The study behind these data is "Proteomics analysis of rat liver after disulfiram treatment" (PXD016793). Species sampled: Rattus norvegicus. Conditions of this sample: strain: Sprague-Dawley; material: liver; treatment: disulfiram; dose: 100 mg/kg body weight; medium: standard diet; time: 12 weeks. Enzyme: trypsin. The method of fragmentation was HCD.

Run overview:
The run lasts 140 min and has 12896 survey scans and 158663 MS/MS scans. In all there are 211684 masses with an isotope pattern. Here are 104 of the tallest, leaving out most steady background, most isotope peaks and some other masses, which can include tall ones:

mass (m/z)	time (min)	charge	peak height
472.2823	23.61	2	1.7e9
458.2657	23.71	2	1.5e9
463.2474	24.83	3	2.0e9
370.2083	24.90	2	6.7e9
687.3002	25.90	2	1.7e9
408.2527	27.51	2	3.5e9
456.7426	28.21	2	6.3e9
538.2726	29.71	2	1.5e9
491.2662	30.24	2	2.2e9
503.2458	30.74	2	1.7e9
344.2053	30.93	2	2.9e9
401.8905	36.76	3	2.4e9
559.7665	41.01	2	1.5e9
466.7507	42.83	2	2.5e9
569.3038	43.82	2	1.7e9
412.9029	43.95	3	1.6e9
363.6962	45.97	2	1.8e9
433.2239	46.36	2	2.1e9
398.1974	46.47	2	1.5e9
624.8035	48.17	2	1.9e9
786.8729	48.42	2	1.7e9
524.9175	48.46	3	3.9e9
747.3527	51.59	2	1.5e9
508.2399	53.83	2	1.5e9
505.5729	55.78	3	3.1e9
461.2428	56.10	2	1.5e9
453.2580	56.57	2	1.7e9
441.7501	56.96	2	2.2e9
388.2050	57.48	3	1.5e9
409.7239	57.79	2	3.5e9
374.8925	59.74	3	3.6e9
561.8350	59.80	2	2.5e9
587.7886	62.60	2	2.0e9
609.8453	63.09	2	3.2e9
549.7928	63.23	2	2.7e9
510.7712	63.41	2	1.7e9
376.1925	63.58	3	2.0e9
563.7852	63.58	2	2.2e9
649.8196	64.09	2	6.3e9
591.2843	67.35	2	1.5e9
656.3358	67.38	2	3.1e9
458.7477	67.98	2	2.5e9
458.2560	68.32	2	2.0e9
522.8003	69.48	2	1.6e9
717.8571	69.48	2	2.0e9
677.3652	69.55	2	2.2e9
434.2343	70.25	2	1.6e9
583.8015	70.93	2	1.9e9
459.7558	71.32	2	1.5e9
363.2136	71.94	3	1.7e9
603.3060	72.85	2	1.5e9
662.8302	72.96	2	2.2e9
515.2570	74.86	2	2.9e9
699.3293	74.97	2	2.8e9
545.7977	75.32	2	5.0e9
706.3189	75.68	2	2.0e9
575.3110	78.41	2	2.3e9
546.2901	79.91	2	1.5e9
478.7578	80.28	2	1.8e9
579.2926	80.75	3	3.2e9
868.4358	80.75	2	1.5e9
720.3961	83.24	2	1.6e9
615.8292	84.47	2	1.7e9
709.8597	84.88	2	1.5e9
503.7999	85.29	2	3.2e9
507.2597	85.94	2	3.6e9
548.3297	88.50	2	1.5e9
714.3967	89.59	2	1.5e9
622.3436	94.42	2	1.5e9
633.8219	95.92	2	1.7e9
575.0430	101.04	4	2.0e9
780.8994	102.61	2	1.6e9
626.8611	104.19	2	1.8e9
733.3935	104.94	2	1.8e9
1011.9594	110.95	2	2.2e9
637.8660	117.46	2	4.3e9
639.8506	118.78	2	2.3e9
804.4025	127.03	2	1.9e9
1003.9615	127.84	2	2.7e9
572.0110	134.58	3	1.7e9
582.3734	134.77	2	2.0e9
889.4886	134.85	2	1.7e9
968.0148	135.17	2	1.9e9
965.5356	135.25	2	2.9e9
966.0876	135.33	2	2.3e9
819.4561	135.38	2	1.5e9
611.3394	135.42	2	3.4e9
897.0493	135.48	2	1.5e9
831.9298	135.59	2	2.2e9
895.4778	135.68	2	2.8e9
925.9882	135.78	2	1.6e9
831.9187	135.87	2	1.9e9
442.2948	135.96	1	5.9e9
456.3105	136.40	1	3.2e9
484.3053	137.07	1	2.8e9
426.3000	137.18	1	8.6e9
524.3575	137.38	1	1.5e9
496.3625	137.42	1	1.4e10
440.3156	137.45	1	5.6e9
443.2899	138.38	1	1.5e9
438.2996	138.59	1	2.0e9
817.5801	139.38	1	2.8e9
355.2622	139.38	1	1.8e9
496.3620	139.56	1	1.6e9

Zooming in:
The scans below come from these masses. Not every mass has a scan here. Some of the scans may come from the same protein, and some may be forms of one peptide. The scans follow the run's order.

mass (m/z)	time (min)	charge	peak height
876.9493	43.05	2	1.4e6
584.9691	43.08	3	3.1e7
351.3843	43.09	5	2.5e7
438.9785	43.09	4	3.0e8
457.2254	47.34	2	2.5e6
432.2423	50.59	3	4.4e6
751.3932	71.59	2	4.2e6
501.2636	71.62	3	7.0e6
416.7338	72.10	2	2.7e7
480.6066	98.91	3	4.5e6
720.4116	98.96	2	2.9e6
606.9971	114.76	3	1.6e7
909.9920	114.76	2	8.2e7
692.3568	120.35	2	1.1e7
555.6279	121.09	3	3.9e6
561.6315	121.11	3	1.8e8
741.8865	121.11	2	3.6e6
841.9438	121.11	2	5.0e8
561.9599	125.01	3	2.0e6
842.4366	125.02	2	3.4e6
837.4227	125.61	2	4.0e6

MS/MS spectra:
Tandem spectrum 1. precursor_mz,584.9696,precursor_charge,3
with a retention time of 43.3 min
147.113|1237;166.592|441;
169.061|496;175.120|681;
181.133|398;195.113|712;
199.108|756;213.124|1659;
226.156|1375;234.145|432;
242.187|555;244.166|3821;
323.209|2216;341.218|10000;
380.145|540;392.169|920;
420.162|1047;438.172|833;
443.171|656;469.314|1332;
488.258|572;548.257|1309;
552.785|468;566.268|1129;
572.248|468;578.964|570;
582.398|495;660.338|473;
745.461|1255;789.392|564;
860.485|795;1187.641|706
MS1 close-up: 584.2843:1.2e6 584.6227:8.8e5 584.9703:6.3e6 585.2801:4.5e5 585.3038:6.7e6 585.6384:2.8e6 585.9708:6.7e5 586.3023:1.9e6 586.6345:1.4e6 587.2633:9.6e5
Peak annotations:
147.113  y(1)
244.166  y(2)
341.218  y(3)
469.314  y(4)
582.398  y(5)
745.461  y(6)
860.485  y(7)
1187.641  y(10)
438.172  b(4)
566.268  b(5)
226.156  y(2)-H2O
323.209  y(3)-H2O
169.061  b(2)-H2O
420.162  b(4)-H2O
548.257  b(5)-H2O
578.964  precursor-H2O+++
195.113  int. PP
242.187  int. LK
380.145  int. TDY
Call: EGNHKPETDYLKPPK 0.99

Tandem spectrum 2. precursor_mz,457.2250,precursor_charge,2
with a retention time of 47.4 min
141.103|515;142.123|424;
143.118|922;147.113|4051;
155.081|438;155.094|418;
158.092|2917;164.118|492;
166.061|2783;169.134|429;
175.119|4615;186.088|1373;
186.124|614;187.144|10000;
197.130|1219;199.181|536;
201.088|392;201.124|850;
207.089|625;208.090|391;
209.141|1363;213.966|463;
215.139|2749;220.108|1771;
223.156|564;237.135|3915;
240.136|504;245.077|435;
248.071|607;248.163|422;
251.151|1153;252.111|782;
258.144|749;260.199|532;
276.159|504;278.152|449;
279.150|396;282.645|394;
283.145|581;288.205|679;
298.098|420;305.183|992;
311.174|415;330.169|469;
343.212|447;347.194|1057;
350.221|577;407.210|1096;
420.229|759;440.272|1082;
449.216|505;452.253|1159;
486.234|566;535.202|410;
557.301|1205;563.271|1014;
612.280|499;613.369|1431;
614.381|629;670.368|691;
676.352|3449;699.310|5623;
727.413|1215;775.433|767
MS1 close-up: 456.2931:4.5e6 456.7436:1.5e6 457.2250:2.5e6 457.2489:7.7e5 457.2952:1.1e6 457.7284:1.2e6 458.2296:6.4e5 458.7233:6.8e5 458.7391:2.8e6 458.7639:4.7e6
Peak annotations:
147.113  y(1)
248.163  y(2)
305.183  y(3)
452.253  y(4)
612.280  y(5)
699.310  y(6)
215.139  b(2)
197.130  b(2)-H2O
187.144  a(2)
Call: TLSC[Carbamidomethyl]FGTK 0.99

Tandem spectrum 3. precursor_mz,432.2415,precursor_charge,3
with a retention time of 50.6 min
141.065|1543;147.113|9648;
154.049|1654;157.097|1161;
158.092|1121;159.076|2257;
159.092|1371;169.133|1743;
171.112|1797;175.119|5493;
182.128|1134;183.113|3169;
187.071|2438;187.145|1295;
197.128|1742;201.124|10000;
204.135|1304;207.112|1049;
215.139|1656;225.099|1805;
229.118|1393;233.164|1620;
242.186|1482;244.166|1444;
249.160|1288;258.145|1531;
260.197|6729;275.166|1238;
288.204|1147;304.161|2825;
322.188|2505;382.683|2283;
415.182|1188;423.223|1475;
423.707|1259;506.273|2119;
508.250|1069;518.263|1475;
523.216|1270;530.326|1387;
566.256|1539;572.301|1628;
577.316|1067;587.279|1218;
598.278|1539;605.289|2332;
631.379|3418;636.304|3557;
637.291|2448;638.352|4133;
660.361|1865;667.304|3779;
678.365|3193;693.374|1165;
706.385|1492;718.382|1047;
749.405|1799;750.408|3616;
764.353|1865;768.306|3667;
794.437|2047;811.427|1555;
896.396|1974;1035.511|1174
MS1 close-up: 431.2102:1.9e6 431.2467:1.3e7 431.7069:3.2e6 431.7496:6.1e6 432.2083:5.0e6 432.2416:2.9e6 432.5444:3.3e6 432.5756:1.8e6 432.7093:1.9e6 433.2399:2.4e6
Peak annotations:
147.113  y(1)
260.197  y(2)
225.099  b(2)
577.316  b(5)
678.365  b(6)
1035.511  b(9)
518.263  b(9)++
242.186  y(2)-H2O
660.361  b(6)-H2O
Call: SHRPVTLEDLK 0.98

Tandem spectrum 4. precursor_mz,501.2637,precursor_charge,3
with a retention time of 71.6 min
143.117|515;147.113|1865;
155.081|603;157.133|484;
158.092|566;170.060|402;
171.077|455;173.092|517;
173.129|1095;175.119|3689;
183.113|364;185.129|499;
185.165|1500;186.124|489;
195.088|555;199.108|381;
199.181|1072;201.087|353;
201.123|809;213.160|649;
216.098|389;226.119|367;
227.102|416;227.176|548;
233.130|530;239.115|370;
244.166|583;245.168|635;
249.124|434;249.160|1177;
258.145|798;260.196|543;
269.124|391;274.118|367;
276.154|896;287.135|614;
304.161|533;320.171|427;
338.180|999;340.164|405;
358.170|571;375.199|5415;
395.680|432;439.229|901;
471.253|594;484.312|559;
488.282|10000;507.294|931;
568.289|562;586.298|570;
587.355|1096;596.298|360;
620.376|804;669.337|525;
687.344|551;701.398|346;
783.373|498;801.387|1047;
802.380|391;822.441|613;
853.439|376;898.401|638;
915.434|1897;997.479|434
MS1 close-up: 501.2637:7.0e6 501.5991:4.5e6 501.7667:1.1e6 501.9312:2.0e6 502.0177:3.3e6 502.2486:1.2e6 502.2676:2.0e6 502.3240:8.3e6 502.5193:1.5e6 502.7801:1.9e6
Peak annotations:
175.119  y(1)
304.161  y(2)
375.199  y(3)
488.282  y(4)
587.355  y(5)
701.398  y(6)
201.123  b(2)
338.180  b(3)
439.229  b(4)
586.298  b(5)
687.344  b(6)
801.387  b(7)
915.434  b(8)
158.092  y(1)-NH3
287.135  y(2)-NH3
358.170  y(3)-NH3
471.253  y(4)-NH3
183.113  b(2)-H2O
320.171  b(3)-H2O
568.289  b(5)-H2O
669.337  b(6)-H2O
783.373  b(7)-H2O
898.401  b(8)-NH3
997.479  b(9)-NH3
173.129  a(2)
157.133  int. IA-CO
173.092  int. AE-CO
185.129  int. IA
185.165  int. VI-CO
201.087  int. AE
213.160  int. VI
216.098  int. TN
239.115  int. HT
249.124  int. TF
Call: SLHTFTNNVIAER 0.99

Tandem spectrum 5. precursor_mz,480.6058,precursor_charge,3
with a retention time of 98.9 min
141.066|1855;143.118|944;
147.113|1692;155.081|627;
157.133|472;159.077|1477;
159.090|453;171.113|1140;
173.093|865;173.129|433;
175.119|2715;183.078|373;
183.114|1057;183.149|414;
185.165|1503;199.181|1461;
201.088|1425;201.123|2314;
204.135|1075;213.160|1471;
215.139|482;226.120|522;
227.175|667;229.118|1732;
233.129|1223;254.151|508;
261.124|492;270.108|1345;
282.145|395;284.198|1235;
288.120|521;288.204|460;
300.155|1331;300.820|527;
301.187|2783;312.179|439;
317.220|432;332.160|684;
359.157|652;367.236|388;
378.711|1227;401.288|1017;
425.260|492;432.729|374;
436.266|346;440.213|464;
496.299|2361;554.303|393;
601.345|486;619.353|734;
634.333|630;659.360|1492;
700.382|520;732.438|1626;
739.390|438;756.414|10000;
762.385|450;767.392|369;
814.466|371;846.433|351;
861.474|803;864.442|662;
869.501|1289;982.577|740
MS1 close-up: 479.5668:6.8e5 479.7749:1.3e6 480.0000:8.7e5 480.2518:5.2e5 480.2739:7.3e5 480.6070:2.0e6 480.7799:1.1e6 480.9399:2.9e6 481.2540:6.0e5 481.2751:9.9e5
Peak annotations:
175.119  y(1)
312.179  y(2)
425.260  y(3)
496.299  y(4)
659.360  y(5)
756.414  y(6)
378.711  y(6)++
869.501  y(7)
982.577  y(8)
159.077  b(2)
288.120  b(3)
359.157  b(4)
739.390  y(6)-NH3
141.066  b(2)-H2O
270.108  b(3)-H2O
440.213  b(5)-H2O
143.118  int. AV-CO
171.113  int. AV
173.093  int. EA-CO
183.078  int. EA-H2O
185.165  int. VI-CO
199.181  int. II-CO
201.088  int. EA
213.160  int. VI
227.175  int. II
233.129  int. PY-CO
261.124  int. PY
282.145  int. EAV-H2O
284.198  int. AVI
300.155  int. EAV
332.160  int. PYA
Call: GTEAVIIPYALHR 0.99

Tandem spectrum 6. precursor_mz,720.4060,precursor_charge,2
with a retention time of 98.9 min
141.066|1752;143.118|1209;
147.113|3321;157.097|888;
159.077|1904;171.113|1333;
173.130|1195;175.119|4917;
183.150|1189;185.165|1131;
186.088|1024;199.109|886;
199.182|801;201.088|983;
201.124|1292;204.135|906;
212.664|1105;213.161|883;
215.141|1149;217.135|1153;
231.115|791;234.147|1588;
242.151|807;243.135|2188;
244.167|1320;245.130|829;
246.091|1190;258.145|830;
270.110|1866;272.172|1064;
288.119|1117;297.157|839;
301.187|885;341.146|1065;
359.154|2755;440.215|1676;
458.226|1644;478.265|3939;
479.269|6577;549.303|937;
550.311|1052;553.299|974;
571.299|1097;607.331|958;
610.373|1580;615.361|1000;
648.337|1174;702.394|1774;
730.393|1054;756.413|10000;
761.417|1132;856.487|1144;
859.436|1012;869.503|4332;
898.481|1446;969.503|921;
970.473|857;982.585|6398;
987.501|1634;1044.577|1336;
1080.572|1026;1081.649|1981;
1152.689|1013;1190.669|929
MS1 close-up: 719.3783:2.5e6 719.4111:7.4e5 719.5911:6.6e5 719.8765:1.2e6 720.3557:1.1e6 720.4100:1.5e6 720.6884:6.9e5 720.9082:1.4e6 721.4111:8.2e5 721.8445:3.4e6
The same neutral mass as scan 5, at another charge and at about the same time. The peaks in common include that scan's b(2), b(3), b(4), y(1), y(6), y(7) and y(8).
Peak annotations:
175.119  y(1)
756.413  y(6)
869.503  y(7)
982.585  y(8)
1081.649  y(9)
1152.689  y(10)
159.077  b(2)
288.119  b(3)
359.154  b(4)
458.226  b(5)
571.299  b(6)
479.269  y(4)-NH3
141.066  b(2)-H2O
270.110  b(3)-H2O
341.146  b(4)-H2O
440.215  b(5)-H2O
553.299  b(6)-H2O
143.118  int. AV-CO
171.113  int. AV
185.165  int. VI-CO
201.088  int. EA
213.161  int. VI
Call: GTEAVIIPYALHR 0.99

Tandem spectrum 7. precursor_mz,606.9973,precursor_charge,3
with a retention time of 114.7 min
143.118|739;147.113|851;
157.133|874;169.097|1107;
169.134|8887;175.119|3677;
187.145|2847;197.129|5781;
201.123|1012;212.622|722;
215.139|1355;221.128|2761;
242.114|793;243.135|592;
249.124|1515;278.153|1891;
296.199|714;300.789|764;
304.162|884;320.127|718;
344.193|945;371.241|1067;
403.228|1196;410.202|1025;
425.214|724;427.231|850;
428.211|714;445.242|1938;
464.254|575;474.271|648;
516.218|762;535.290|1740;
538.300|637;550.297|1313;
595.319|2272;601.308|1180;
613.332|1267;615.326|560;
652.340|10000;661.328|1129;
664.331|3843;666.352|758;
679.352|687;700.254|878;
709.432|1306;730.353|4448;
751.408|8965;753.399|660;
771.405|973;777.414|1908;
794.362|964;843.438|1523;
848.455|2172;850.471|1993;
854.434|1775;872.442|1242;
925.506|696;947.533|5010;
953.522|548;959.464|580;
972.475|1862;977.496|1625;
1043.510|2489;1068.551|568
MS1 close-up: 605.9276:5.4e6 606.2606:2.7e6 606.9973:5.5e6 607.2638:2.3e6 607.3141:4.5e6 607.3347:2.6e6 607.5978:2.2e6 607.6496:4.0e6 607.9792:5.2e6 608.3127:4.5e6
Peak annotations:
175.119  y(1)
425.214  y(3)
538.300  y(4)
595.319  y(5)
652.340  y(6)
751.408  y(7)
850.471  y(8)
947.533  y(9)
474.271  y(9)++
197.129  b(2)
344.193  b(3)
445.242  b(4)
613.332  b(6)
771.405  b(8)
872.442  b(9)
679.352  y(14)-NH3++
427.231  b(4)-H2O
753.399  b(8)-H2O
854.434  b(9)-H2O
169.134  a(2)
169.097  int. PA
201.123  int. LS
221.128  int. FT-CO
249.124  int. FT
296.199  int. PVV
428.211  int. PATGT
Call: PVFTPATGTPVVGGLSYR 0.99

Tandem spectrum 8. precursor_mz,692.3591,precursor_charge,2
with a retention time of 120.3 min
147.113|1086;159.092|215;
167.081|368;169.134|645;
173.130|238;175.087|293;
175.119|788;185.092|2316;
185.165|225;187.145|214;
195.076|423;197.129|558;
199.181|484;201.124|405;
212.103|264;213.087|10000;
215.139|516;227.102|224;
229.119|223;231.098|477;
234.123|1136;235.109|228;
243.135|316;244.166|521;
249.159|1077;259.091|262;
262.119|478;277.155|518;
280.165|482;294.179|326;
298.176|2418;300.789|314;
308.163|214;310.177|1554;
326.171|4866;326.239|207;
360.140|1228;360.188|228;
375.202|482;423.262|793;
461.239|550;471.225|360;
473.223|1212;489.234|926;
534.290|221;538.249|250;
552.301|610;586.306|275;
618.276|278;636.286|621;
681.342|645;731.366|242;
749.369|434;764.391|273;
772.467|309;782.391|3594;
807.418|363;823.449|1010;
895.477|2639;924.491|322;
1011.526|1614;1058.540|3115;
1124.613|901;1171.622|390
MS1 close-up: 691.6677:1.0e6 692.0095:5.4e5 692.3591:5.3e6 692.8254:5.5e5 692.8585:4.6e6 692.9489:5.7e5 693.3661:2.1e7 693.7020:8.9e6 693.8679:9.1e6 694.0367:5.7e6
Peak annotations:
147.113  y(1)
310.177  y(2)
423.262  y(3)
552.301  y(4)
681.342  y(5)
782.391  y(6)
895.477  y(7)
1058.540  y(8)
1171.622  y(9)
213.087  b(2)
326.171  b(3)
489.234  b(4)
534.290  y(4)-H2O
195.076  b(2)-H2O
308.163  b(3)-H2O
471.225  b(4)-H2O
185.092  a(2)
298.176  a(3)
461.239  a(4)
187.145  int. IT-CO
197.129  int. IT-H2O
215.139  int. IT
231.098  int. TE
243.135  int. EI
249.159  int. LY-CO
259.091  int. EE
277.155  int. LY
360.140  int. TEE
473.223  int. ITEE
Call: [Delta:H(2)C(2)]-EGLYITEEIYK 0.90

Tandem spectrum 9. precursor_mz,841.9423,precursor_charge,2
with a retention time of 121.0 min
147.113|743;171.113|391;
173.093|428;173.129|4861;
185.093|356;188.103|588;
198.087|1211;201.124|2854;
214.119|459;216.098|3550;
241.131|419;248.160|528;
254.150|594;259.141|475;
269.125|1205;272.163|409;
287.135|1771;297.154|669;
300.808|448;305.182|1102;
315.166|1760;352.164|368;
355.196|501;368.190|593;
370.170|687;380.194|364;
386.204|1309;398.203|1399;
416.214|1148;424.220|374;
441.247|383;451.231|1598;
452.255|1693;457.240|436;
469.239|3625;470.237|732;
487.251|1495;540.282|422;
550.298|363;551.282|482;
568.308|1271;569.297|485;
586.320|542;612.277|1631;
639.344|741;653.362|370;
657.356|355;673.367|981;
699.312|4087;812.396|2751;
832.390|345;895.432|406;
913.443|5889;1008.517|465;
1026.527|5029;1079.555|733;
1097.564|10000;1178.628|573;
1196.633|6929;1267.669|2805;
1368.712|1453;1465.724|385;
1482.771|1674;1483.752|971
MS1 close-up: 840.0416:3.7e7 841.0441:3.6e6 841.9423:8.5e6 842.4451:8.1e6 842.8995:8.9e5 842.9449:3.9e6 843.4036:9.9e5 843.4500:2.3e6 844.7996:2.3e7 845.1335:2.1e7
Compared with scan 2, this peptide measures about 769.43 Da heavier. Recurring here: that scan's y(1), y(2), y(3), y(5) and y(6).
Peak annotations:
147.113  y(1)
248.160  y(2)
305.182  y(3)
612.277  y(5)
699.312  y(6)
812.396  y(7)
913.443  y(8)
1026.527  y(9)
1097.564  y(10)
1196.633  y(11)
1267.669  y(12)
1368.712  y(13)
1482.771  y(14)
201.124  b(2)
315.166  b(3)
416.214  b(4)
487.251  b(5)
586.320  b(6)
657.356  b(7)
895.432  y(8)-H2O
1008.517  y(9)-H2O
1079.555  y(10)-H2O
540.282  y(10)-H2O++
1178.628  y(11)-H2O
1465.724  y(14)-NH3
297.154  b(3)-H2O
398.203  b(4)-H2O
469.239  b(5)-H2O
568.308  b(6)-H2O
569.297  b(6)-NH3
639.344  b(7)-H2O
173.129  a(2)
171.113  int. AV
173.093  int. TA
188.103  int. NT-CO
198.087  int. NT-H2O
214.119  int. VN
216.098  int. NT
269.125  int. NTA-H2O
287.135  int. NTA
386.204  int. VNTA
Call: TVNTAVALTLSC[Carbamidomethyl]FGTK 0.99

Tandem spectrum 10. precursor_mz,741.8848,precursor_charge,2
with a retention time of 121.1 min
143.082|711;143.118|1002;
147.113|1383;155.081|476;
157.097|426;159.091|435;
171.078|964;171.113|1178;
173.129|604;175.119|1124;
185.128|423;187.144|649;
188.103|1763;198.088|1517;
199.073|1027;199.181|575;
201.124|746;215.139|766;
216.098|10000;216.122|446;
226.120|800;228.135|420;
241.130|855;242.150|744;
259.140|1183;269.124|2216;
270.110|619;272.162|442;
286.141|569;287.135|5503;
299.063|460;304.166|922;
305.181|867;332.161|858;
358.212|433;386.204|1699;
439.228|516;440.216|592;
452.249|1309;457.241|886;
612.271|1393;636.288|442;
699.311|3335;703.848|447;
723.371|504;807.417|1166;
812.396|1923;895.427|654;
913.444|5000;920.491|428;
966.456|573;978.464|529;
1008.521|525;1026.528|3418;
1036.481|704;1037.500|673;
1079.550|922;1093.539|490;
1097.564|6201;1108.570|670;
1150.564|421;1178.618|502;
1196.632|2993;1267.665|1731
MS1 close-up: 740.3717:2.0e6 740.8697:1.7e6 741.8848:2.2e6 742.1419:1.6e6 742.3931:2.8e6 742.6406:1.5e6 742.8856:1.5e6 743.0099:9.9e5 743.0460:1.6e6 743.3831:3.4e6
Compared with scan 9, this peptide measures about 200.12 Da lighter. The two peak together, so the shorter may have broken off the longer in the ion source. The peaks in common include scan 9's y(3), y(6), y(7), y(8), y(9), y(10), y(11) and y(12). Shifted by that mass: scan 9's b(4) to 216.098 (b(2) here), b(5) to 287.135 (b(3) here), b(6) to 386.204 (b(4) here), b(7) to 457.241 (b(5) here).
Peak annotations:
147.113  y(1)
305.181  y(3)
452.249  y(4)
699.311  y(6)
812.396  y(7)
913.444  y(8)
1026.528  y(9)
1097.564  y(10)
1196.632  y(11)
1267.665  y(12)
216.098  b(2)
287.135  b(3)
386.204  b(4)
457.241  b(5)
895.427  y(8)-H2O
1008.521  y(9)-H2O
1079.550  y(10)-H2O
1178.618  y(11)-H2O
198.088  b(2)-H2O
199.073  b(2)-NH3
269.124  b(3)-H2O
270.110  b(3)-NH3
439.228  b(5)-H2O
440.216  b(5)-NH3
188.103  a(2)
259.140  a(3)
143.118  int. AV-CO
171.113  int. AV
173.129  int. LS-CO
185.128  int. AL
187.144  int. LT-CO
201.124  int. LS
215.139  int. LT
242.150  int. AVA
272.162  int. TAV
Call: NTAVALTLSC[Carbamidomethyl]FGTK 0.99

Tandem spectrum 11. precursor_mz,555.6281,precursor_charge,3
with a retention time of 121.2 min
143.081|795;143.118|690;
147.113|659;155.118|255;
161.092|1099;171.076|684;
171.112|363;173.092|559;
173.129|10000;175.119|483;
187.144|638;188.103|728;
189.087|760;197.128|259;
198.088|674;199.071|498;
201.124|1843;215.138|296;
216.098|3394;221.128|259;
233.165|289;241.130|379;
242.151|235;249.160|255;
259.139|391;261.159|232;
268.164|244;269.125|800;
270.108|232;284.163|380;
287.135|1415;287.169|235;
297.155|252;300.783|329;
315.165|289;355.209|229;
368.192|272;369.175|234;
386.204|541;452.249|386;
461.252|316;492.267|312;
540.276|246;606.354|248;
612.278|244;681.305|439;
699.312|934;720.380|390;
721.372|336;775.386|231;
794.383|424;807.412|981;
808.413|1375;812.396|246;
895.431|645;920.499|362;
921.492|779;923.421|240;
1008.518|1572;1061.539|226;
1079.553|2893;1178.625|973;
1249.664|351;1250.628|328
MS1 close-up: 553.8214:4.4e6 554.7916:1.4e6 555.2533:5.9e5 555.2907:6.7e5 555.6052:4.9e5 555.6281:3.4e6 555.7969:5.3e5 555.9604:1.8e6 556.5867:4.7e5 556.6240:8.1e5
Against scan 9, this peptide measures about 18.01 Da lighter. Recurring here: scan 9's b(2), b(3), y(1), y(5), y(6) and y(7). Moved by the same mass: scan 9's y(8) to 895.431, y(9) to 1008.518, y(10) to 1079.553, y(11) to 1178.625, y(12) to 1249.664.
Peak annotations:
147.113  y(1)
452.249  y(4)
612.278  y(5)
699.312  y(6)
812.396  y(7)
895.431  y(8)
1008.518  y(9)
1079.553  y(10)
540.276  y(10)++
1178.625  y(11)
1249.664  y(12)
201.124  b(2)
315.165  b(3)
681.305  y(6)-H2O
794.383  y(7)-H2O
1061.539  y(10)-H2O
297.155  b(3)-H2O
173.129  a(2)
287.169  a(3)
143.118  int. AV-CO
171.112  int. AV
173.092  int. TA
188.103  int. NT-CO
197.128  int. LT[Dehydrated]
198.088  int. NT-H2O
216.098  int. NT
242.151  int. AVA
268.164  int. ALT[Dehydrated]
269.125  int. NTA-H2O
284.163  int. T[Dehydrated]LS
287.135  int. NTA
386.204  int. VNTA
Call: TVNTAVALT[Dehydrated]LSC[Carbamidomethyl]FGTK 0.85

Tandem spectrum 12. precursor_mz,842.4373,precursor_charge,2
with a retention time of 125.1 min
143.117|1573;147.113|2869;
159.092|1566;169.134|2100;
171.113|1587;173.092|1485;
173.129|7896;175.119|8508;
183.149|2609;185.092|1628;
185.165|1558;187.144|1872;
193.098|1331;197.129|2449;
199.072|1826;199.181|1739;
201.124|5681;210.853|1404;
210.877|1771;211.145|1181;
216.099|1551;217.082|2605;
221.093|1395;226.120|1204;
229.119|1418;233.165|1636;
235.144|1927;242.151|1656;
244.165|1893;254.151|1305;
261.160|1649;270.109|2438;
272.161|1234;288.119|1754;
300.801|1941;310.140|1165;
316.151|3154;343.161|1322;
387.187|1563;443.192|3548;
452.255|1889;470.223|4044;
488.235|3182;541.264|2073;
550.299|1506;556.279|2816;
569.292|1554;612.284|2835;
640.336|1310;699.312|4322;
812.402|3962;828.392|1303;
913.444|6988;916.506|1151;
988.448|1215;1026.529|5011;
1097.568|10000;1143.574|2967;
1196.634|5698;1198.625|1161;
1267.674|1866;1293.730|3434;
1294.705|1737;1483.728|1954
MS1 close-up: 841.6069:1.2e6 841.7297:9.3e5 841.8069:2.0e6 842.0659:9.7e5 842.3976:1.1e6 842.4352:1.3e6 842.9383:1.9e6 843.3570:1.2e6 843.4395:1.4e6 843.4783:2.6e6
Relative to scan 9, the neutral mass is about 0.99 Da heavier. Shared peaks include scan 9's y(5), y(6), y(7), y(8), y(9), y(10), y(11) and y(12). Moved by the same mass: that scan's b(3) to 316.151, b(5) to 488.235.
Peak annotations:
147.113  y(1)
452.255  y(4)
612.284  y(5)
699.312  y(6)
812.402  y(7)
913.444  y(8)
1026.529  y(9)
1097.568  y(10)
1196.634  y(11)
1267.674  y(12)
201.124  b(2)
316.151  b(3)
488.235  b(5)
470.223  b(5)-H2O
569.292  b(6)-H2O
640.336  b(7)-H2O
173.129  a(2)
143.117  int. AV-CO
171.113  int. AV
173.092  int. TA
199.072  int. N[Deamidated]T-H2O
217.082  int. N[Deamidated]T
242.151  int. AVA
254.151  int. TAV-H2O
270.109  int. N[Deamidated]TA-H2O
272.161  int. TAV
288.119  int. N[Deamidated]TA
387.187  int. VN[Deamidated]TA
Call: TVN[Deamidated]TAVALTLSC[Carbamidomethyl]FGTK 0.99

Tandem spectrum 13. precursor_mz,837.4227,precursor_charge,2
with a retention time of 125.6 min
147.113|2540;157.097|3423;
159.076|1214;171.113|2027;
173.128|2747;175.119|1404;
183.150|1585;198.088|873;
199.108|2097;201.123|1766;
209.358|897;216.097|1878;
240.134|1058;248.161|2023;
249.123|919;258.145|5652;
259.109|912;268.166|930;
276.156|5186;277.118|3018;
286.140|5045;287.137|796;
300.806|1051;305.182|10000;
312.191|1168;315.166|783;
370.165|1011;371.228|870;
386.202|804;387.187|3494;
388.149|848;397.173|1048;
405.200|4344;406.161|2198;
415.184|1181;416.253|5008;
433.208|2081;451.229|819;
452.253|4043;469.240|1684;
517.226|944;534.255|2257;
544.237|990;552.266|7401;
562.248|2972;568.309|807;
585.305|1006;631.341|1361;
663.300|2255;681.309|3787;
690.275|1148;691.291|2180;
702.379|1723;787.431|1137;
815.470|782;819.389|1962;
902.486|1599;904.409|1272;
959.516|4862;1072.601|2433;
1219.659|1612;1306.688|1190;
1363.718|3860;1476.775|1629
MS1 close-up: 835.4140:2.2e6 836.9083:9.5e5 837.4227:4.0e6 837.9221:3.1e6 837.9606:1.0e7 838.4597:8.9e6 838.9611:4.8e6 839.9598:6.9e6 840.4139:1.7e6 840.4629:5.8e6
Relative to scan 9, the neutral mass is about 9.04 Da lighter. Recurring here: scan 9's b(2), b(3), y(1), y(2) and y(3). Shifted by that mass: scan 9's y(6) to 690.275, y(8) to 904.409.
Peak annotations:
147.113  y(1)
248.161  y(2)
305.182  y(3)
452.253  y(4)
690.275  y(6)
904.409  y(8)
201.123  b(2)
315.166  b(3)
469.240  b(5)-H2O
568.309  b(6)-H2O
173.128  a(2)
287.137  int. NTA
386.202  int. VNTA
Call: TVNTAVALTLSC[Trioxidation]FGTK 0.85

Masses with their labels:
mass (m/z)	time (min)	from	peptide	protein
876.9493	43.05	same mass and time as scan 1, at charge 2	EGNHKPETDYLKPPK	Arg1
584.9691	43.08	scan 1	EGNHKPETDYLKPPK	Arg1
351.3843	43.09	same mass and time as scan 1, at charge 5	EGNHKPETDYLKPPK	Arg1
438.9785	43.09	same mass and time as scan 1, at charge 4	EGNHKPETDYLKPPK	Arg1
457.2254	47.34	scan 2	TLSC[Carbamidomethyl]FGTK	Arg1
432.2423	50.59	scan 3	SHRPVTLEDLK	Cyp4v2
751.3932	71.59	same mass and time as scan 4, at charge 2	SLHTFTNNVIAER	Cyp4v2
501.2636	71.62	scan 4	SLHTFTNNVIAER	Cyp4v2
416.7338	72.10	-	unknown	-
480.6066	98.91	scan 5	GTEAVIIPYALHR	Cyp4v2
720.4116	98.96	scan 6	GTEAVIIPYALHR	Cyp4v2
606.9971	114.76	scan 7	PVFTPATGTPVVGGLSYR	Arg1
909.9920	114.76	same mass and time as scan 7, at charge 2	PVFTPATGTPVVGGLSYR	Arg1
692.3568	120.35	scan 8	[Delta:H(2)C(2)]-EGLYITEEIYK	Arg1
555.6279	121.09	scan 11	TVNTAVALT[Dehydrated]LSC[Carbamidomethyl]FGTK	Arg1
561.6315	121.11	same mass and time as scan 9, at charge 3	TVNTAVALTLSC[Carbamidomethyl]FGTK	Arg1
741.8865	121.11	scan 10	NTAVALTLSC[Carbamidomethyl]FGTK	Arg1
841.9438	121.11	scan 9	TVNTAVALTLSC[Carbamidomethyl]FGTK	Arg1
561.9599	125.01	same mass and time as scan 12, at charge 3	TVN[Deamidated]TAVALTLSC[Carbamidomethyl]FGTK	Arg1
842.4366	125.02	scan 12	TVN[Deamidated]TAVALTLSC[Carbamidomethyl]FGTK	Arg1
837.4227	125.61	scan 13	TVNTAVALTLSC[Trioxidation]FGTK	Arg1

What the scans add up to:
- Scans 1, 2, 7, 8, 9, 10, 11, 12 and 13: 6 peptides of Arginase-1 (Arg1, P07824). These scans cover residues 238-266, 292-307 and 309-323 of its 323 residues.
- Scans 3, 4, 5 and 6: 3 peptides of Cytochrome P450 4V2 (Cyp4v2, A2RRT9). These scans cover residues 260-272, 366-376 and 416-428 of its 525 residues.